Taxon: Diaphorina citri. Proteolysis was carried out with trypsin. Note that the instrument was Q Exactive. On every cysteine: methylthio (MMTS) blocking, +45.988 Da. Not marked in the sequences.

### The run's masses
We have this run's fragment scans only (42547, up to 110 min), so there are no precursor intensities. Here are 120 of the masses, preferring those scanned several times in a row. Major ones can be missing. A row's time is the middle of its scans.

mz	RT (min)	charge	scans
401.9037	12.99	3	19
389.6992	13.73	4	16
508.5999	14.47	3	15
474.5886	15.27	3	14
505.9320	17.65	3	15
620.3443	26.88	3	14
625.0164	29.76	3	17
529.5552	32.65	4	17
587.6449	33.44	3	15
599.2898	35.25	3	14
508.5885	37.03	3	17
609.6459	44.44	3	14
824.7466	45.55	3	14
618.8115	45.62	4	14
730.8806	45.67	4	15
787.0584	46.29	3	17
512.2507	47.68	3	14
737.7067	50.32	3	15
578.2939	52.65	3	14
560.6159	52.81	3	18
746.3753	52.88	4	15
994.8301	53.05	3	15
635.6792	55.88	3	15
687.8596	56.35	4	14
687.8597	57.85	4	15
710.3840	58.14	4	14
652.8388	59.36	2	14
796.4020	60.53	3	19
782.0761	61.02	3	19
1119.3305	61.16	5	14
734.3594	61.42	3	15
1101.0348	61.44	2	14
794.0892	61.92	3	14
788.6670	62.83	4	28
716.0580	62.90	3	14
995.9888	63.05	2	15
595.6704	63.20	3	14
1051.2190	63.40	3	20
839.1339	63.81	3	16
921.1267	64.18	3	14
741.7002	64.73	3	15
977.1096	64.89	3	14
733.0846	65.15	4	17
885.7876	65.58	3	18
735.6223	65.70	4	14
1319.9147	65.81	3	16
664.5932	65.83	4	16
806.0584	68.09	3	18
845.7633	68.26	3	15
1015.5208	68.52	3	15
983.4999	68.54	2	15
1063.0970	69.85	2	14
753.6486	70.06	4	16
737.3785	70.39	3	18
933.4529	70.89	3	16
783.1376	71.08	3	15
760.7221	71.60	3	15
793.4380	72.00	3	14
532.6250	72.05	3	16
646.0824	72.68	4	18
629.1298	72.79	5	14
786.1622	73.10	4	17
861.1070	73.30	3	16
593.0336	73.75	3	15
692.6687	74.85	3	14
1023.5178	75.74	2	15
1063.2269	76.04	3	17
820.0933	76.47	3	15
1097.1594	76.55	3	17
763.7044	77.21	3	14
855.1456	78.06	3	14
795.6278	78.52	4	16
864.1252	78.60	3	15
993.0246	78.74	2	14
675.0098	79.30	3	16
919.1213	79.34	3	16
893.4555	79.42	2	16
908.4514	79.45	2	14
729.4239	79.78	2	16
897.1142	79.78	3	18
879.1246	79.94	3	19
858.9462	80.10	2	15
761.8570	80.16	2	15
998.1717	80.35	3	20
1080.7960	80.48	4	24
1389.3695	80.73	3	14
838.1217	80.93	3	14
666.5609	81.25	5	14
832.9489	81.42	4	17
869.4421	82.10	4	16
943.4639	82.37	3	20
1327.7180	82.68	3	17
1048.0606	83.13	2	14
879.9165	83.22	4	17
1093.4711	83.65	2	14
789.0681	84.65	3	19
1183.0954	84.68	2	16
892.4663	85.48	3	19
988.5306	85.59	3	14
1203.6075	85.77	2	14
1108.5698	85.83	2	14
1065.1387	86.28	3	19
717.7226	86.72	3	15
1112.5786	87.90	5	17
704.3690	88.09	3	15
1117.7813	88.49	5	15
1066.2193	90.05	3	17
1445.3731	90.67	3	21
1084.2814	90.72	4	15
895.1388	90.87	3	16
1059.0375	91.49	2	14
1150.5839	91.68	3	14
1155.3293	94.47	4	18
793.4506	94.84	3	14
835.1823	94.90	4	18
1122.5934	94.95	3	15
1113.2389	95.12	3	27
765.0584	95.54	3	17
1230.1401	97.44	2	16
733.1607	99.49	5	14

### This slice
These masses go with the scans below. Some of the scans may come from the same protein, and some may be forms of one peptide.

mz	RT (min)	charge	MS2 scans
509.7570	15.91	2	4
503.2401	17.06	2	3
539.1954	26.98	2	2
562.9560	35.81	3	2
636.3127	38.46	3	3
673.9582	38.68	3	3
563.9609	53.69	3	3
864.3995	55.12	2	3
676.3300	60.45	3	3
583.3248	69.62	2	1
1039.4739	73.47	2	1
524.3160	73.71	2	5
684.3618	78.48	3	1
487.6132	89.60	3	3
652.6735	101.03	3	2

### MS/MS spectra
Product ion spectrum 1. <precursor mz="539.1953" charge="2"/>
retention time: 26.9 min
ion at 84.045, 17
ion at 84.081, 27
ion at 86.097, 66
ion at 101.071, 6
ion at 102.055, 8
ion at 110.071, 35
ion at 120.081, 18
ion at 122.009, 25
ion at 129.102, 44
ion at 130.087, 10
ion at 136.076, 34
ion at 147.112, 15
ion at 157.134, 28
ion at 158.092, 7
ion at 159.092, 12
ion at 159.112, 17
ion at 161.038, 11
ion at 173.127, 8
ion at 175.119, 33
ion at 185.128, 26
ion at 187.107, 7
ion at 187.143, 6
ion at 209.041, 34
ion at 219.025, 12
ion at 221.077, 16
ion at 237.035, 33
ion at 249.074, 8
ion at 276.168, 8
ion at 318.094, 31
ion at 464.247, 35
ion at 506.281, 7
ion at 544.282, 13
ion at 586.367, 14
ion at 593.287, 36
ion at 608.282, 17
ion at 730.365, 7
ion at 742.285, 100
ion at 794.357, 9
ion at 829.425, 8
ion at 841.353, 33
Putative peptide: CSVCESTTR
Confidence: high, 99%
Assignments:
84.05 imm. E-H2O
102.06 imm. E
122.01 a1
158.09 y1-NH3
159.11 int. SV-CO
175.12 y1
187.11 int. SV
209.04 a2
219.03 b2-H2O
221.08 int. VC-CO
237.04 b2
249.07 int. VC
276.17 y2
318.09 b3-H2O
464.25 y4
593.29 y5
742.29 y6
841.35 y7

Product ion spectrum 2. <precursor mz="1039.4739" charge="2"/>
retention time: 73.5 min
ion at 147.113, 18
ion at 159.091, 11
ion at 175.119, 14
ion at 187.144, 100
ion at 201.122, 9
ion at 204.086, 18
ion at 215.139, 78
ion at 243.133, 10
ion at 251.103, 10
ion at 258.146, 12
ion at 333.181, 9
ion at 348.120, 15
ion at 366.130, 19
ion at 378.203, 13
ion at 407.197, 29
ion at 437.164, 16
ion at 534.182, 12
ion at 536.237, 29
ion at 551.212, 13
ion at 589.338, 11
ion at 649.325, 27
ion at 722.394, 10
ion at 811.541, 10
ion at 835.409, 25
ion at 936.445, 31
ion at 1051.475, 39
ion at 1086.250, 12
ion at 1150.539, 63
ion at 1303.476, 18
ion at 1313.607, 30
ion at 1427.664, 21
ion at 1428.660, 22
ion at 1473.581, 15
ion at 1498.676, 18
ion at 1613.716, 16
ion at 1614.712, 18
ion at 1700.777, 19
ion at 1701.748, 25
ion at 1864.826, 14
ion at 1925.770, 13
Putative peptide: TLYSDANYVDTWLEMEK
Confidence: high, 99%
Assignments:
147.11 y1
159.09 imm. W
187.14 a2
215.14 b2
243.13 int. LE
251.10 int. YS
258.15 y2-H2O
348.12 int. YSD-H2O
366.13 int. YSD
378.20 b3
407.20 y3
437.16 int. YSDA
536.24 y4
649.33 y5
835.41 y6
936.45 y7
1051.48 y8
1150.54 y9
1313.61 y10
1427.66 y11
1428.66 y11 M+1
1498.68 y12
1613.72 y13
1614.71 y13 M+1

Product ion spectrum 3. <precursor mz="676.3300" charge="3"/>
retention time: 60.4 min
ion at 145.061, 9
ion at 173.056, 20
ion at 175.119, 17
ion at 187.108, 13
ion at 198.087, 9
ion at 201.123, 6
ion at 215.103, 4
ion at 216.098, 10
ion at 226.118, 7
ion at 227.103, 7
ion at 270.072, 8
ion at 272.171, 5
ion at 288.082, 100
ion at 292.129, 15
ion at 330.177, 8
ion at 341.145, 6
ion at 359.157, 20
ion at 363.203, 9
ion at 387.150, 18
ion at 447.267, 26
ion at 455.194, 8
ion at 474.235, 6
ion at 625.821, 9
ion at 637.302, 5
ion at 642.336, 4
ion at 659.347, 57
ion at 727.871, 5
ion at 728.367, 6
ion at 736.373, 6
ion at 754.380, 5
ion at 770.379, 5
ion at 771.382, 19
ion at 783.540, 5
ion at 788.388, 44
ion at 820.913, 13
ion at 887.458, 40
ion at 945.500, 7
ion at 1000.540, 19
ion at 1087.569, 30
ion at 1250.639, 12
Putative peptide: DGDVVSGFYSLVEPDGSKR
Confidence: high, 99%
Assignments:
145.06 a2
173.06 b2
175.12 y1
187.11 int. VS
201.12 int. SL
215.10 int. DV
227.10 int. EP
270.07 b3-H2O
288.08 b3
292.13 int. SGF
330.18 y6 2+
359.16 a4
387.15 b4
447.27 y4
455.19 int. SGFY
625.82 y11 2+
659.35 y6
727.87 y13 2+
728.37 y13 2+ M+1
770.38 y7-H2O
771.38 y14 2+
788.39 y7
820.91 y15 2+
887.46 y8
1000.54 y9
1087.57 y10
1250.64 y11

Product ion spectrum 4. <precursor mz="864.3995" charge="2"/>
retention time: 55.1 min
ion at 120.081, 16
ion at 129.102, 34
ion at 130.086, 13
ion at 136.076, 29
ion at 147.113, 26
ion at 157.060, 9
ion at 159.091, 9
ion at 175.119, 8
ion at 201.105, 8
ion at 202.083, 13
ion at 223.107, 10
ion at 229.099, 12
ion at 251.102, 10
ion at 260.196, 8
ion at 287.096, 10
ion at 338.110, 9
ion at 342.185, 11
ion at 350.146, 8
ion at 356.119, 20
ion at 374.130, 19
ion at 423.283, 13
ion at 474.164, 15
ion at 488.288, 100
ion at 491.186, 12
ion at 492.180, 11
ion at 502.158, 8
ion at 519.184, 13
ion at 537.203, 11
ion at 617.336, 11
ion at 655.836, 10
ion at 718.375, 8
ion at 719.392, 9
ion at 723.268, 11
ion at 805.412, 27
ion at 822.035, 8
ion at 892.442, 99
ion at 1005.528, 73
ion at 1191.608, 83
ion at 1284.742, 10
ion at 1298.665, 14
Putative peptide: GDNSYWLSSTEPMLK
Confidence: high, 99%
Assignments:
129.10 y1-H2O
130.09 y1-NH3
136.08 imm. Y
147.11 y1
159.09 imm. W
201.11 int. PM-CO
202.08 int. NS
223.11 int. SY-CO
229.10 int. PM
251.10 int. SY
260.20 y2
287.10 b3
342.19 int. PML
356.12 b4-H2O
374.13 b4
488.29 y4
519.18 b5-H2O
617.34 y5
718.38 y6
723.27 b6
805.41 y7
892.44 y8
1005.53 y9
1191.61 y10

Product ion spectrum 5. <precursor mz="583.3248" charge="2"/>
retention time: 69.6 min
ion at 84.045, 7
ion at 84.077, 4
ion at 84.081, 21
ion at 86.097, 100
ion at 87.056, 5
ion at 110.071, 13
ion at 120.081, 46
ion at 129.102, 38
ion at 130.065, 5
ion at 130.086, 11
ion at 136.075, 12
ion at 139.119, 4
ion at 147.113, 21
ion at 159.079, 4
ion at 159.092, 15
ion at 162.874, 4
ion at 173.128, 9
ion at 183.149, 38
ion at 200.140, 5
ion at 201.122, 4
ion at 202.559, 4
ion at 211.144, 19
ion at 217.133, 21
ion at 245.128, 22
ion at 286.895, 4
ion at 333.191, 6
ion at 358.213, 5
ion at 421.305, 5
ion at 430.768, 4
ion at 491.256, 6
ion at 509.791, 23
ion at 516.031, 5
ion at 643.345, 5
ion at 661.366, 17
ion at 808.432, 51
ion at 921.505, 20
Putative peptide: FPIFGLGTWK
Confidence: high, 99%
Assignments:
84.08 imm. K-NH3
86.10 imm. L/I
120.08 imm. F
129.10 y1-H2O
130.09 y1-NH3
147.11 y1
159.09 imm. W
183.15 int. PI-CO
211.14 int. PI
217.13 a2
245.13 b2
333.19 y2
358.21 b3
491.26 y4
509.79 y9 2+
643.35 y6-H2O
661.37 y6
808.43 y7
921.51 y8

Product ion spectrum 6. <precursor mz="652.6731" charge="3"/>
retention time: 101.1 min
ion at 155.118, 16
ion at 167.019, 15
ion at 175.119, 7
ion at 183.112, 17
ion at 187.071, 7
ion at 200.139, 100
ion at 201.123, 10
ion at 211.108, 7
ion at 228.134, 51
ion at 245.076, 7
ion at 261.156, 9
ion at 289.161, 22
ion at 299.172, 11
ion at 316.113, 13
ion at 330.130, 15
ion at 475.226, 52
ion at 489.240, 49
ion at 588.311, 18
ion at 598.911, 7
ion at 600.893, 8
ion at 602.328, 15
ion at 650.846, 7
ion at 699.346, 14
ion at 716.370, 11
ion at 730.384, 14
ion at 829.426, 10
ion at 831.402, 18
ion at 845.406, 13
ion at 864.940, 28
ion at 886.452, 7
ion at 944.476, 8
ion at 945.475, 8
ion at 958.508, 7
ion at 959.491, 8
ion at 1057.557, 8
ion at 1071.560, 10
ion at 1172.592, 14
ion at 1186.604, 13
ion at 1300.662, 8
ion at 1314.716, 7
Putative peptide: unknown

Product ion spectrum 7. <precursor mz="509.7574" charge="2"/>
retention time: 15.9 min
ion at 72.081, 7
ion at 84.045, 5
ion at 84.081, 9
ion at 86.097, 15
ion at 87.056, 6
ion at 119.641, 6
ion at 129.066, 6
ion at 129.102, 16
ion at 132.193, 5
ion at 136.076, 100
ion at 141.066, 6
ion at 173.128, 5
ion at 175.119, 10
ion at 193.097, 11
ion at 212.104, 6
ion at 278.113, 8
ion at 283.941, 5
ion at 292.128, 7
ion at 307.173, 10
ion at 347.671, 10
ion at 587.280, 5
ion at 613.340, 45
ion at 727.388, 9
Putative peptide: AGYNPNLNR
Confidence: high, 99%
Assignments:
86.10 imm. L/I
87.06 imm. N
129.07 b2
136.08 imm. Y
175.12 y1
212.10 int. NP
278.11 int. YN
292.13 b3
307.17 y5 2+
613.34 y5
727.39 y6

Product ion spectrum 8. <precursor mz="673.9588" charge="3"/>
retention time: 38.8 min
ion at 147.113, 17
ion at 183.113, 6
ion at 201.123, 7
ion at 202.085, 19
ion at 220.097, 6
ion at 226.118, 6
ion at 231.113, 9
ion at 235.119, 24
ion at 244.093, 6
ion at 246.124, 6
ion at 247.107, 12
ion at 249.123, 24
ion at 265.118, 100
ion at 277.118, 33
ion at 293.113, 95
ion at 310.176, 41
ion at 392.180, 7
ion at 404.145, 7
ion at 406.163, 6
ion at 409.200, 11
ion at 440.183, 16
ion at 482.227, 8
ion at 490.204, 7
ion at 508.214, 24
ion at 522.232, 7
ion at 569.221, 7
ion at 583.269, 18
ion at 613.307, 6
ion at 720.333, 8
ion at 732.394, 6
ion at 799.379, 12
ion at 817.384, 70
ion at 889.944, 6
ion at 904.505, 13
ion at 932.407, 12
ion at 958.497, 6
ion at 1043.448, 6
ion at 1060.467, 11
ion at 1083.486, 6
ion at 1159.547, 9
Putative peptide: YEFEYEVQDPHTGDYK
Confidence: high, 99%
Assignments:
147.11 y1
235.12 int. PH
244.09 int. QD
249.12 int. EF-CO
265.12 a2
277.12 int. EF
293.11 b2
310.18 y2
392.18 int. YEV
406.16 int. EFE
409.20 y7 2+
440.18 b3
482.23 y4
508.21 int. PHTGD
522.23 y9-NH3 2+
569.22 b4
583.27 y5
720.33 y6
799.38 y7-H2O
817.38 y7
932.41 y8
1043.45 y9-NH3
1060.47 y9
1159.55 y10

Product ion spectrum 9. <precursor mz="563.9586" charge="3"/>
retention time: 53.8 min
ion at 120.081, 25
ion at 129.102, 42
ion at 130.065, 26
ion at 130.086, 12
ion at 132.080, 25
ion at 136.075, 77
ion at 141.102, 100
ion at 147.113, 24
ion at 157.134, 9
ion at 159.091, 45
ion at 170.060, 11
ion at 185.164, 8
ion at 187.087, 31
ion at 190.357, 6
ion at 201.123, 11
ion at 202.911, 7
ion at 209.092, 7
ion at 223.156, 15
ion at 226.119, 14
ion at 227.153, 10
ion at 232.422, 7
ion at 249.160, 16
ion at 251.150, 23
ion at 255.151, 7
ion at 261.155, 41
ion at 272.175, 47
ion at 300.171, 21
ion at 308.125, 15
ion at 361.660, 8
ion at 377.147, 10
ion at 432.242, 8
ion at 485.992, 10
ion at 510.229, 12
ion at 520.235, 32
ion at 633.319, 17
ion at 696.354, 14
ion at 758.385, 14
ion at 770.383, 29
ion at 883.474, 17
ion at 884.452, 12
Putative peptide: LWSGYSLLHISGDNK
Confidence: high, 99%
Assignments:
129.10 y1-H2O
130.09 y1-NH3
136.08 imm. Y
147.11 y1
159.09 imm. W
201.12 int. SL
223.16 int. LH-CO
251.15 int. LH
261.16 y2
272.18 a2
300.17 b2
308.13 int. SGY
520.24 y5
633.32 y6
770.38 y7

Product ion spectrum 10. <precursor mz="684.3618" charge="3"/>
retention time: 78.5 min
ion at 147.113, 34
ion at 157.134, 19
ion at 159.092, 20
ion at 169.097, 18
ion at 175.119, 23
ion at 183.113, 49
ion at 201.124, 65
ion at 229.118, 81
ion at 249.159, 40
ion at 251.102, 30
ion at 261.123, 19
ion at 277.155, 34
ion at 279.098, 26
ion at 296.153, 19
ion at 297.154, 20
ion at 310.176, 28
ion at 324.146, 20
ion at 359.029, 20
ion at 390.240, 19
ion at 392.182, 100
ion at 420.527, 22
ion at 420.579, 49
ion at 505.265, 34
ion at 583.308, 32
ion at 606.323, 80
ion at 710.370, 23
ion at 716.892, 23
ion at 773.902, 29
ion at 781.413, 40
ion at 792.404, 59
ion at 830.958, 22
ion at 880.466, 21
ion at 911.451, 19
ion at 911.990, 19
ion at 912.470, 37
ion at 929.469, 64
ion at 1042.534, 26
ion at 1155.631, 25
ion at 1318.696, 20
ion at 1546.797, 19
Putative peptide: LDYLDLYLIHWPQAYK
Confidence: high, 99%
Assignments:
147.11 y1
159.09 imm. W
201.12 a2
229.12 b2
249.16 int. YL-CO
251.10 int. DY-CO
277.16 int. YL
279.10 int. DY
296.15 int. HW-CO
297.15 int. PQA
310.18 y2
324.15 int. HW
390.24 int. LYL
392.18 b3
505.27 b4
606.32 y5
773.90 y12 2+
792.40 y6
911.99 y14 2+
929.47 y7
1042.53 y8
1155.63 y9
1318.70 y10
1546.80 y12

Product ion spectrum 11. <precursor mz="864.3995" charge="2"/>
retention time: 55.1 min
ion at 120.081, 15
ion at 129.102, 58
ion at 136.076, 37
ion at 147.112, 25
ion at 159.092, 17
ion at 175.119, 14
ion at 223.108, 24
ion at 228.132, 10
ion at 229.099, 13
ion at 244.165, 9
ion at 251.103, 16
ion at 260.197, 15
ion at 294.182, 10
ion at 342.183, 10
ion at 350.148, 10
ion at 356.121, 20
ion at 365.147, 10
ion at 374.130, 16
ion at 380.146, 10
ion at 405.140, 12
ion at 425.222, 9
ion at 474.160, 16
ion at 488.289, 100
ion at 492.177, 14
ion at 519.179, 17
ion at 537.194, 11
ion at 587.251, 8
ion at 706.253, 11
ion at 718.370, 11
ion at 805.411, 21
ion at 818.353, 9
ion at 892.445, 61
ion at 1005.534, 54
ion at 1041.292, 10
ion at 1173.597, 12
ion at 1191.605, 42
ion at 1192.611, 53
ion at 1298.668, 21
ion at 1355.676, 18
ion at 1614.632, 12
Same precursor as scan 4 and at about the same time. Recurring here: scan 4's b4, y1, y2, y4, y7, y8, y9 and y10.
Putative peptide: GDNSYWLSSTEPMLK
Confidence: high, 99%
Assignments:
129.10 y1-H2O
136.08 imm. Y
147.11 y1
159.09 imm. W
223.11 int. SY-CO
229.10 int. PM
251.10 int. SY
260.20 y2
342.18 int. PML
350.15 int. YW
356.12 b4-H2O
365.15 int. NSY
374.13 b4
488.29 y4
519.18 b5-H2O
537.19 b5
805.41 y7
818.35 b7-H2O
892.45 y8
1005.53 y9
1173.60 y10-H2O
1191.61 y10
1192.61 y10 M+1

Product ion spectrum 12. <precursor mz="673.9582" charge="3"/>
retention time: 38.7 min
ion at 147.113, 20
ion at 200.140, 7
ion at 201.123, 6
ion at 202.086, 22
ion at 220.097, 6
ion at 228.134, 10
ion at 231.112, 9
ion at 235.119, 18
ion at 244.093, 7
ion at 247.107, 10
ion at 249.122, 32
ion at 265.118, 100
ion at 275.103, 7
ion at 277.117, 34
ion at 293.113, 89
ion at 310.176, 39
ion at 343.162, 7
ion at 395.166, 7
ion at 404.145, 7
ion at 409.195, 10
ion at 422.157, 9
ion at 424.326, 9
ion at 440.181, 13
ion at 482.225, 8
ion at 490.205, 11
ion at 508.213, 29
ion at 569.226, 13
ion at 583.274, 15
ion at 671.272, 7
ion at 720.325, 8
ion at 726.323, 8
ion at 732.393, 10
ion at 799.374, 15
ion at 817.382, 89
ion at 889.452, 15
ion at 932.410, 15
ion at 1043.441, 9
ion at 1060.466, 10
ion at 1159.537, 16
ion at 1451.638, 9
Same precursor as scan 8 and at about the same time. Recurring here: that scan's y4, y5, y6, y7, y7 2+, y8, y9 and y10.
Putative peptide: YEFEYEVQDPHTGDYK
Confidence: high, 99%
Assignments:
147.11 y1
200.14 int. VQ-CO
228.13 int. VQ
235.12 int. PH
244.09 int. QD
249.12 int. EF-CO
265.12 a2
275.10 b2-H2O
277.12 int. EF
293.11 b2
310.18 y2
343.16 int. VQD
404.15 int. EYE-H2O
409.20 y7 2+
422.16 int. EYE
440.18 b3
482.23 y4
508.21 int. PHTGD
569.23 b4
583.27 y5
720.33 y6
726.32 y12 2+
799.37 y7-H2O
817.38 y7
932.41 y8
1043.44 y9-NH3
1060.47 y9
1159.54 y10
1451.64 y12

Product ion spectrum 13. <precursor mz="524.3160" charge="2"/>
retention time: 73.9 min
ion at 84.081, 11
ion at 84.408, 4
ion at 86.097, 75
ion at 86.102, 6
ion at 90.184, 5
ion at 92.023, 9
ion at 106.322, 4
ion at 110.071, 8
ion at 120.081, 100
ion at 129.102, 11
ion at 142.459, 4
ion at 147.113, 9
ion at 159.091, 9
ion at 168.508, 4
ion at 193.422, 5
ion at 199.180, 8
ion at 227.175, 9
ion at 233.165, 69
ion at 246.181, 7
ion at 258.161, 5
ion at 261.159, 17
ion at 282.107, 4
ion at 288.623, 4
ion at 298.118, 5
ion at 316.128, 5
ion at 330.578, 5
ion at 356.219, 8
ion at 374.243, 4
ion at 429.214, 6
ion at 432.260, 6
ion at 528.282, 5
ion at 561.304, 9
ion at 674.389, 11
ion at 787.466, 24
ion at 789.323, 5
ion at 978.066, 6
Putative peptide: FLLLEWVK
Confidence: high, 99%
Assignments:
84.08 imm. K-NH3
86.10 imm. L/I
120.08 imm. F
129.10 y1-H2O
147.11 y1
159.09 imm. W
199.18 int. LL-CO
227.18 int. LL
233.17 a2
246.18 y2
261.16 b2
298.12 int. EW-H2O
316.13 int. EW
356.22 int. LLE
374.24 b3
429.21 int. LEW
432.26 y3
528.28 int. LEWV
561.30 y4
674.39 y5
787.47 y6

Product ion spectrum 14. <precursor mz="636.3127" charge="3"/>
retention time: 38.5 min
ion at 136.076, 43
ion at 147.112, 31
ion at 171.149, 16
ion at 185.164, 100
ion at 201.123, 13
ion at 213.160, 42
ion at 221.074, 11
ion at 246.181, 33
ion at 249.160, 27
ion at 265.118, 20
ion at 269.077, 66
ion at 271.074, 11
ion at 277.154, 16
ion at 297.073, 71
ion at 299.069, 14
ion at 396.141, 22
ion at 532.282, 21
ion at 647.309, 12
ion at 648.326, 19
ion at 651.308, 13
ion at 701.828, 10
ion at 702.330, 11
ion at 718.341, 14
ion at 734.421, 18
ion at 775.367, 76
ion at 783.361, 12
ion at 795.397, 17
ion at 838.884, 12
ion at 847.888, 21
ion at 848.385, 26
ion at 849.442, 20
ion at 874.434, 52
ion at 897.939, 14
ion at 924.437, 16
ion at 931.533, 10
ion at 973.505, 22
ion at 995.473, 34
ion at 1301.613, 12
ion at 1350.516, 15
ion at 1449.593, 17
Putative peptide: IVEYTADEHN[Deamidated]GFNAVVK
Confidence: high, 98%
Assignments:
136.08 imm. Y
147.11 y1
185.16 a2
213.16 b2
246.18 y2
651.31 y12 2+
701.83 y13 2+
702.33 y13 2+ M+1
734.42 y7
783.36 y14 2+
838.88 y15-H2O 2+
847.89 y15 2+
848.39 y15 2+ M+1
849.44 y8
1301.61 y12

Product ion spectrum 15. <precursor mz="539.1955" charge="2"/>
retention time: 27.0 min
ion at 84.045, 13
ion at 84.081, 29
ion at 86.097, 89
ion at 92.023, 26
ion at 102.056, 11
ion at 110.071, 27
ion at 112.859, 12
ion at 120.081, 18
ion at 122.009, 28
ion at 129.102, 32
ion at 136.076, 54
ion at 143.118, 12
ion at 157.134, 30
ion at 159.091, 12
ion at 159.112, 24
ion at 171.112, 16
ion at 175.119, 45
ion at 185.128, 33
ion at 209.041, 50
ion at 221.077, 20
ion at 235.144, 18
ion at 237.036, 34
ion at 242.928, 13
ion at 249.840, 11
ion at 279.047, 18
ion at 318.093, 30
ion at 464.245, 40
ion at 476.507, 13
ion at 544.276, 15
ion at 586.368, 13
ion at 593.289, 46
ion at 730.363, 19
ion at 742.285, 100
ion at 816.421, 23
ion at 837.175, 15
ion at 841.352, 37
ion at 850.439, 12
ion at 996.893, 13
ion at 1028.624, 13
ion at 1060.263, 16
The same precursor as scan 1 and at about the same time. The peaks in common include that scan's b2, y1, y4, y5, y6 and y7.
Putative peptide: CSVCESTTR
Confidence: high, 99%
Assignments:
84.05 imm. E-H2O
102.06 imm. E
122.01 a1
175.12 y1
209.04 a2
237.04 b2
318.09 b3-H2O
464.25 y4
593.29 y5
742.29 y6
841.35 y7

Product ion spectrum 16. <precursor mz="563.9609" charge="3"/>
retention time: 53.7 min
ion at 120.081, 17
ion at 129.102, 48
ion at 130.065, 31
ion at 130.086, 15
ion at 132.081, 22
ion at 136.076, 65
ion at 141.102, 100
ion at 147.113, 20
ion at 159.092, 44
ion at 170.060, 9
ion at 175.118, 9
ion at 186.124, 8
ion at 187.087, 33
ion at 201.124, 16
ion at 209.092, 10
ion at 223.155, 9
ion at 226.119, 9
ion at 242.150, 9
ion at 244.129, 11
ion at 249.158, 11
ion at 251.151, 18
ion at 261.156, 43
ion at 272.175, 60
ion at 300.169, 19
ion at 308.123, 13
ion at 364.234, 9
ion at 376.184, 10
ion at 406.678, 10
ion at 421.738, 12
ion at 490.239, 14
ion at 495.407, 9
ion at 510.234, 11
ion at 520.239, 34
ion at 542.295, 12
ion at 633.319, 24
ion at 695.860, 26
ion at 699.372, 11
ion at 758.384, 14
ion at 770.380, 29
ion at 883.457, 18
The same precursor as scan 9 and at about the same time. Shared peaks include scan 9's b2, y1, y2, y5, y6 and y7.
Putative peptide: LWSGYSLLHISGDNK
Confidence: high, 99%
Assignments:
129.10 y1-H2O
130.09 y1-NH3
136.08 imm. Y
147.11 y1
159.09 imm. W
201.12 int. SL
223.16 int. LH-CO
244.13 y2-NH3
251.15 int. LH
261.16 y2
272.18 a2
300.17 b2
308.12 int. SGY
364.23 int. LLH
376.18 y3
520.24 y5
542.30 y10 2+
633.32 y6
695.86 y13 2+
770.38 y7
883.46 y8

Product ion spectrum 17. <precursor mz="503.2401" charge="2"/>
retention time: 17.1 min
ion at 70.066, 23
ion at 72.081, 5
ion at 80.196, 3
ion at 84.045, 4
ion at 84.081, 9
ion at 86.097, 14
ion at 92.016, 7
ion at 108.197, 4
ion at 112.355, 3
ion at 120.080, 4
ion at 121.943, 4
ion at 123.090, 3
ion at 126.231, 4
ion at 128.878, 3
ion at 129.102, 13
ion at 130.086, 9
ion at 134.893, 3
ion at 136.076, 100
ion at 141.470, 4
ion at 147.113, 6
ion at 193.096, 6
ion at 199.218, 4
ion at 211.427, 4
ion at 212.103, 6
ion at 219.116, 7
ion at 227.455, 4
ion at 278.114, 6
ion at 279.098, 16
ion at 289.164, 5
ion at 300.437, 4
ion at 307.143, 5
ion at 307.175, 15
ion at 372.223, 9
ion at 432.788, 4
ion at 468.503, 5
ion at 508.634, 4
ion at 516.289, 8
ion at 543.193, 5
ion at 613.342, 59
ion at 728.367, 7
Putative peptide: GGYDPNLNR
Confidence: high, 98%
Assignments:
70.07 imm. P
86.10 imm. L/I
136.08 imm. Y
212.10 int. PN
278.11 b3
279.10 int. YD
289.16 y2
307.18 y5 2+
516.29 y4
613.34 y5
728.37 y6

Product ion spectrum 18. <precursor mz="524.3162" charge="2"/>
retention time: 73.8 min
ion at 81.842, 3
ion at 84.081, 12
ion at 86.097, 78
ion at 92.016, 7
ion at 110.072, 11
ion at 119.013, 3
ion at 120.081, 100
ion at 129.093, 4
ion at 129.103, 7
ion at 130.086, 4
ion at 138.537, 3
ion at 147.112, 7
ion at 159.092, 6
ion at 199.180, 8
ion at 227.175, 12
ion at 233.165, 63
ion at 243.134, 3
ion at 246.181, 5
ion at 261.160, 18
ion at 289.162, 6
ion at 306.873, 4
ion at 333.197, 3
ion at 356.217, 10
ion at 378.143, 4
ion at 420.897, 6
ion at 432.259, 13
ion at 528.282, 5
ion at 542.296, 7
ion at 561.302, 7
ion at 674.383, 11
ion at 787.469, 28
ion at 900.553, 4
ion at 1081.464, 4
Same precursor as scan 13 and at about the same time. Shared peaks include that scan's b2, y1, y2, y3, y4, y5 and y6.
Putative peptide: FLLLEWVK
Confidence: high, 99%
Assignments:
84.08 imm. K-NH3
86.10 imm. L/I
120.08 imm. F
129.10 y1-H2O
130.09 y1-NH3
147.11 y1
159.09 imm. W
199.18 int. LL-CO
227.18 int. LL
233.17 a2
243.13 int. LE
246.18 y2
261.16 b2
356.22 int. LLE
432.26 y3
528.28 int. LEWV
542.30 int. LLEW
561.30 y4
674.38 y5
787.47 y6
900.55 y7

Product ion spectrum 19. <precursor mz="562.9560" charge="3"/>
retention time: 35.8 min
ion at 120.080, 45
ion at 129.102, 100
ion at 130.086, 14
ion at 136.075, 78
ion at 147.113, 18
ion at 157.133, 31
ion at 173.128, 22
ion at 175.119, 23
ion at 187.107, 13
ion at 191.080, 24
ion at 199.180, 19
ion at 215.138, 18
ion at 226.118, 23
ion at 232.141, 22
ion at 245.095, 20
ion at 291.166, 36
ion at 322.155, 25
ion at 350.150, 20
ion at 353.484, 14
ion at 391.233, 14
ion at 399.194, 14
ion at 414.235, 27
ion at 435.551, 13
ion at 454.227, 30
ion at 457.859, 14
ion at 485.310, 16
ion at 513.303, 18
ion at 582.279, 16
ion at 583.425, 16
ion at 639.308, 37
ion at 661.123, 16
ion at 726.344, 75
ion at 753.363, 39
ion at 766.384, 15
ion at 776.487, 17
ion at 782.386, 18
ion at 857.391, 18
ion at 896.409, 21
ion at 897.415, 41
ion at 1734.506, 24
Putative peptide: no peptide assigned

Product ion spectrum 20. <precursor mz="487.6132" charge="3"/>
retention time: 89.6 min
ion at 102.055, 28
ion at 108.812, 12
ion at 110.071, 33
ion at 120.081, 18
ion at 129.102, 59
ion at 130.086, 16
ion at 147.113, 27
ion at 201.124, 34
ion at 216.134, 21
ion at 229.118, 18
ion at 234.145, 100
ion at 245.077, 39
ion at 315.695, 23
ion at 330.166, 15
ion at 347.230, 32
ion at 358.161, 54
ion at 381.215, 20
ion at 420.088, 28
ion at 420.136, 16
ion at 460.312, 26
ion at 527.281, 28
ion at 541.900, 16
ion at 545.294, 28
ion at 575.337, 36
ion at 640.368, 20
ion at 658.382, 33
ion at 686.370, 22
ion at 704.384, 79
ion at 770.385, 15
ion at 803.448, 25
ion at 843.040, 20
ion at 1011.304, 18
Putative peptide: unassigned

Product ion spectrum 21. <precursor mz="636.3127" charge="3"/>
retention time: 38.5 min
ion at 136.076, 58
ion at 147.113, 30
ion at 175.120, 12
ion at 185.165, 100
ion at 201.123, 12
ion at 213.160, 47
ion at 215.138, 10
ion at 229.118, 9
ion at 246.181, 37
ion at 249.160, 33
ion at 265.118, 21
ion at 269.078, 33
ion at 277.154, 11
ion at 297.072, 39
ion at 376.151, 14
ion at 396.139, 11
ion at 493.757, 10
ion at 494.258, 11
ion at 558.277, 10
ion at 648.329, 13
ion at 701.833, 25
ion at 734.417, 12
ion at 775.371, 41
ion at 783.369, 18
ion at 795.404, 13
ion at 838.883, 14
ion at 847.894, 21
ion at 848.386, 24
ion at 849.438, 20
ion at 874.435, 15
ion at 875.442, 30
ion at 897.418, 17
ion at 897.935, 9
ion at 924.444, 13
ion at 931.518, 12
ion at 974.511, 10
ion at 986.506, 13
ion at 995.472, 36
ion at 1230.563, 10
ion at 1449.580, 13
The same precursor as scan 14 and at about the same time. Recurring here: scan 14's b2, y1, y2, y7, y8, y13 2+, y14 2+ and y15 2+.
Putative peptide: IVEYTADEHN[Deamidated]GFNAVVK
Confidence: high, 98%
Assignments:
136.08 imm. Y
147.11 y1
185.17 a2
201.12 int. VE-CO
213.16 b2
229.12 int. VE
246.18 y2
265.12 int. YT
493.76 y9 2+
494.26 y9 2+ M+1
558.28 y10 2+
701.83 y13 2+
734.42 y7
783.37 y14 2+
838.88 y15-H2O 2+
847.89 y15 2+
849.44 y8
897.42 y16 2+
986.51 y9
1230.56 y11

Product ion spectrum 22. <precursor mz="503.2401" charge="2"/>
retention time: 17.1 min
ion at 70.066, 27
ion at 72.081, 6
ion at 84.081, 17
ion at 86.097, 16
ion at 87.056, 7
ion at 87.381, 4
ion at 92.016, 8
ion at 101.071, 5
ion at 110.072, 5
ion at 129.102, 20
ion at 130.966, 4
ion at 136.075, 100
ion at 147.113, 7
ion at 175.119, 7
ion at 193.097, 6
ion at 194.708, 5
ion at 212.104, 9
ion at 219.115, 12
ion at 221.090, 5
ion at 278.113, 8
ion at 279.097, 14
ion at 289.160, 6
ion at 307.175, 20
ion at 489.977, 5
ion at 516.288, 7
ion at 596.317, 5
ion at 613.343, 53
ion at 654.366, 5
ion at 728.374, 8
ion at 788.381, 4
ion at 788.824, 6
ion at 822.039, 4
The same precursor as scan 17 and at about the same time. Shared peaks include that scan's b3, y2, y4, y5, y5 2+ and y6.
Putative peptide: GGYDPNLNR
Confidence: high, 99%
Assignments:
70.07 imm. P
86.10 imm. L/I
87.06 a2
136.08 imm. Y
175.12 y1
193.10 int. GY-CO
212.10 int. PN
221.09 int. GY
278.11 b3
279.10 int. YD
289.16 y2
307.18 y5 2+
516.29 y4
596.32 y5-NH3
613.34 y5
728.37 y6

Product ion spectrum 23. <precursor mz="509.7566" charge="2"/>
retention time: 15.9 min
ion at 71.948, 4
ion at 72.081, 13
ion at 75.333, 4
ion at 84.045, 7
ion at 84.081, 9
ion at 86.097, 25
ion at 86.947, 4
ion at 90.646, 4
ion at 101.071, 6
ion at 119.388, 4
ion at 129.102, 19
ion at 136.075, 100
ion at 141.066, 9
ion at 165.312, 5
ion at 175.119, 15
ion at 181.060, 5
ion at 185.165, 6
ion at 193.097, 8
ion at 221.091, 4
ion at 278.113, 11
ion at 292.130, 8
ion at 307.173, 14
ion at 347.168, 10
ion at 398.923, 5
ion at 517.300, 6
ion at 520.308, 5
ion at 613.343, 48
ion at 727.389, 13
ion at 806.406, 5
The same precursor as scan 7 and at about the same time. Shared peaks include scan 7's b3, y1, y5, y5 2+ and y6.
Putative peptide: AGYNPNLNR
Confidence: fairly high, 90%
Assignments:
86.10 imm. L/I
101.07 a2
136.08 imm. Y
175.12 y1
193.10 int. GY-CO
221.09 int. GY
278.11 int. YN
292.13 b3
307.17 y5 2+
613.34 y5
727.39 y6

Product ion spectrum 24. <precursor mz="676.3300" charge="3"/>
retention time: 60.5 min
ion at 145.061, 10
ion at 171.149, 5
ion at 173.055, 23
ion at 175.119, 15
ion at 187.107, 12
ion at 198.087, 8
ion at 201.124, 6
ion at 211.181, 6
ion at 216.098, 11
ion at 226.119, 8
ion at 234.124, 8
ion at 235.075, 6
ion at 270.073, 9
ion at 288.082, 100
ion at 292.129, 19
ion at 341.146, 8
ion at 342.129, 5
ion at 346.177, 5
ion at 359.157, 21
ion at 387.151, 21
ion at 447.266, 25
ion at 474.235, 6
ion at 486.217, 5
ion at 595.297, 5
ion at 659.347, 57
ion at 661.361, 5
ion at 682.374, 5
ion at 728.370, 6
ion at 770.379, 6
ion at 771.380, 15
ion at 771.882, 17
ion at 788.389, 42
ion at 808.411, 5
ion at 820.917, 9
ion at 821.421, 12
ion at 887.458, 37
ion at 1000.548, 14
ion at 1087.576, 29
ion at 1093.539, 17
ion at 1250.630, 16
The same precursor as scan 3 and at about the same time. The peaks in common include that scan's y6, y7, y8, y9, y10, y11, y14 2+ and y15 2+.
Putative peptide: DGDVVSGFYSLVEPDGSKR
Confidence: high, 99%
Assignments:
145.06 a2
173.06 b2
175.12 y1
187.11 int. VS
201.12 int. SL
270.07 b3-H2O
288.08 b3
292.13 int. SGF
342.13 int. EPD
359.16 a4
387.15 b4
447.27 y4
486.22 b5
659.35 y6
770.38 y7-H2O
771.38 y14 2+
771.88 y14 2+ M+1
788.39 y7
820.92 y15 2+
821.42 y15 2+ M+1
887.46 y8
1000.55 y9
1087.58 y10
1250.63 y11

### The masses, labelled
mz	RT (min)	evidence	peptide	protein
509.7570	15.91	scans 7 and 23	AGYNPNLNR	Collagen alpha-5(IV) chain (A0A3Q0J7C4)
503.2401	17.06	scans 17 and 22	GGYDPNLNR	Collagen alpha-5(IV) chain (A0A3Q0J7C4)
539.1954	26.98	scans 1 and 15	CSVCESTTR	Collagen alpha-5(IV) chain (A0A3Q0J7C4)
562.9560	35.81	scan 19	unlabelled	-
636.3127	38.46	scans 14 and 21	IVEYTADEHN[Deamidated]GFNAVVK	Uncharacterized protein LOC103515362 (A0A1S3DBS1)
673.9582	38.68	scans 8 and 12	YEFEYEVQDPHTGDYK	Uncharacterized protein LOC103515362 (A0A1S3DBS1)
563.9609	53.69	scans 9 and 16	LWSGYSLLHISGDNK	Collagen alpha-5(IV) chain (A0A3Q0J7C4)
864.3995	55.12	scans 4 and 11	GDNSYWLSSTEPMLK	Collagen alpha-5(IV) chain (A0A3Q0J7C4)
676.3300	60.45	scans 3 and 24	DGDVVSGFYSLVEPDGSKR	Uncharacterized protein LOC103515362 (A0A1S3DBS1)
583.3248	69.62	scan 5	FPIFGLGTWK	Aldose reductase isoform X1 (A0A1S3DUD6)
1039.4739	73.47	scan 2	TLYSDANYVDTWLEMEK	Aldose reductase isoform X1 (A0A1S3DUD6)
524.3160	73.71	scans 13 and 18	FLLLEWVK	Aldose reductase isoform X1 (A0A1S3DUD6)
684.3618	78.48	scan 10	LDYLDLYLIHWPQAYK	Aldose reductase isoform X1 (A0A1S3DUD6)
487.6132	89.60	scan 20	unlabelled	-
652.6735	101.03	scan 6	unlabelled	-

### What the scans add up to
- Scans 1, 4, 7, 9, 11, 15, 16, 17, 22 and 23: 5 peptides of Collagen alpha-5(IV) chain (LOC103516383, A0A3Q0J7C4). These scans cover residues 992-1006, 1042-1056, 1073-1081 and 1234-1251 of its 1316 residues.
- Scans 2, 5, 10, 13 and 18: 4 peptides of Aldose reductase isoform X1 (LOC103524884, A0A1S3DUD6). These scans cover residues 42-51, 131-146, 160-176 and 325-332 of its 343 residues.
- Scans 3, 8, 12, 14, 21 and 24: 3 peptides of Uncharacterized protein LOC103515362 (LOC103515362, A0A1S3DBS1). These scans cover residues 74-89 and 96-131 of its 527 residues.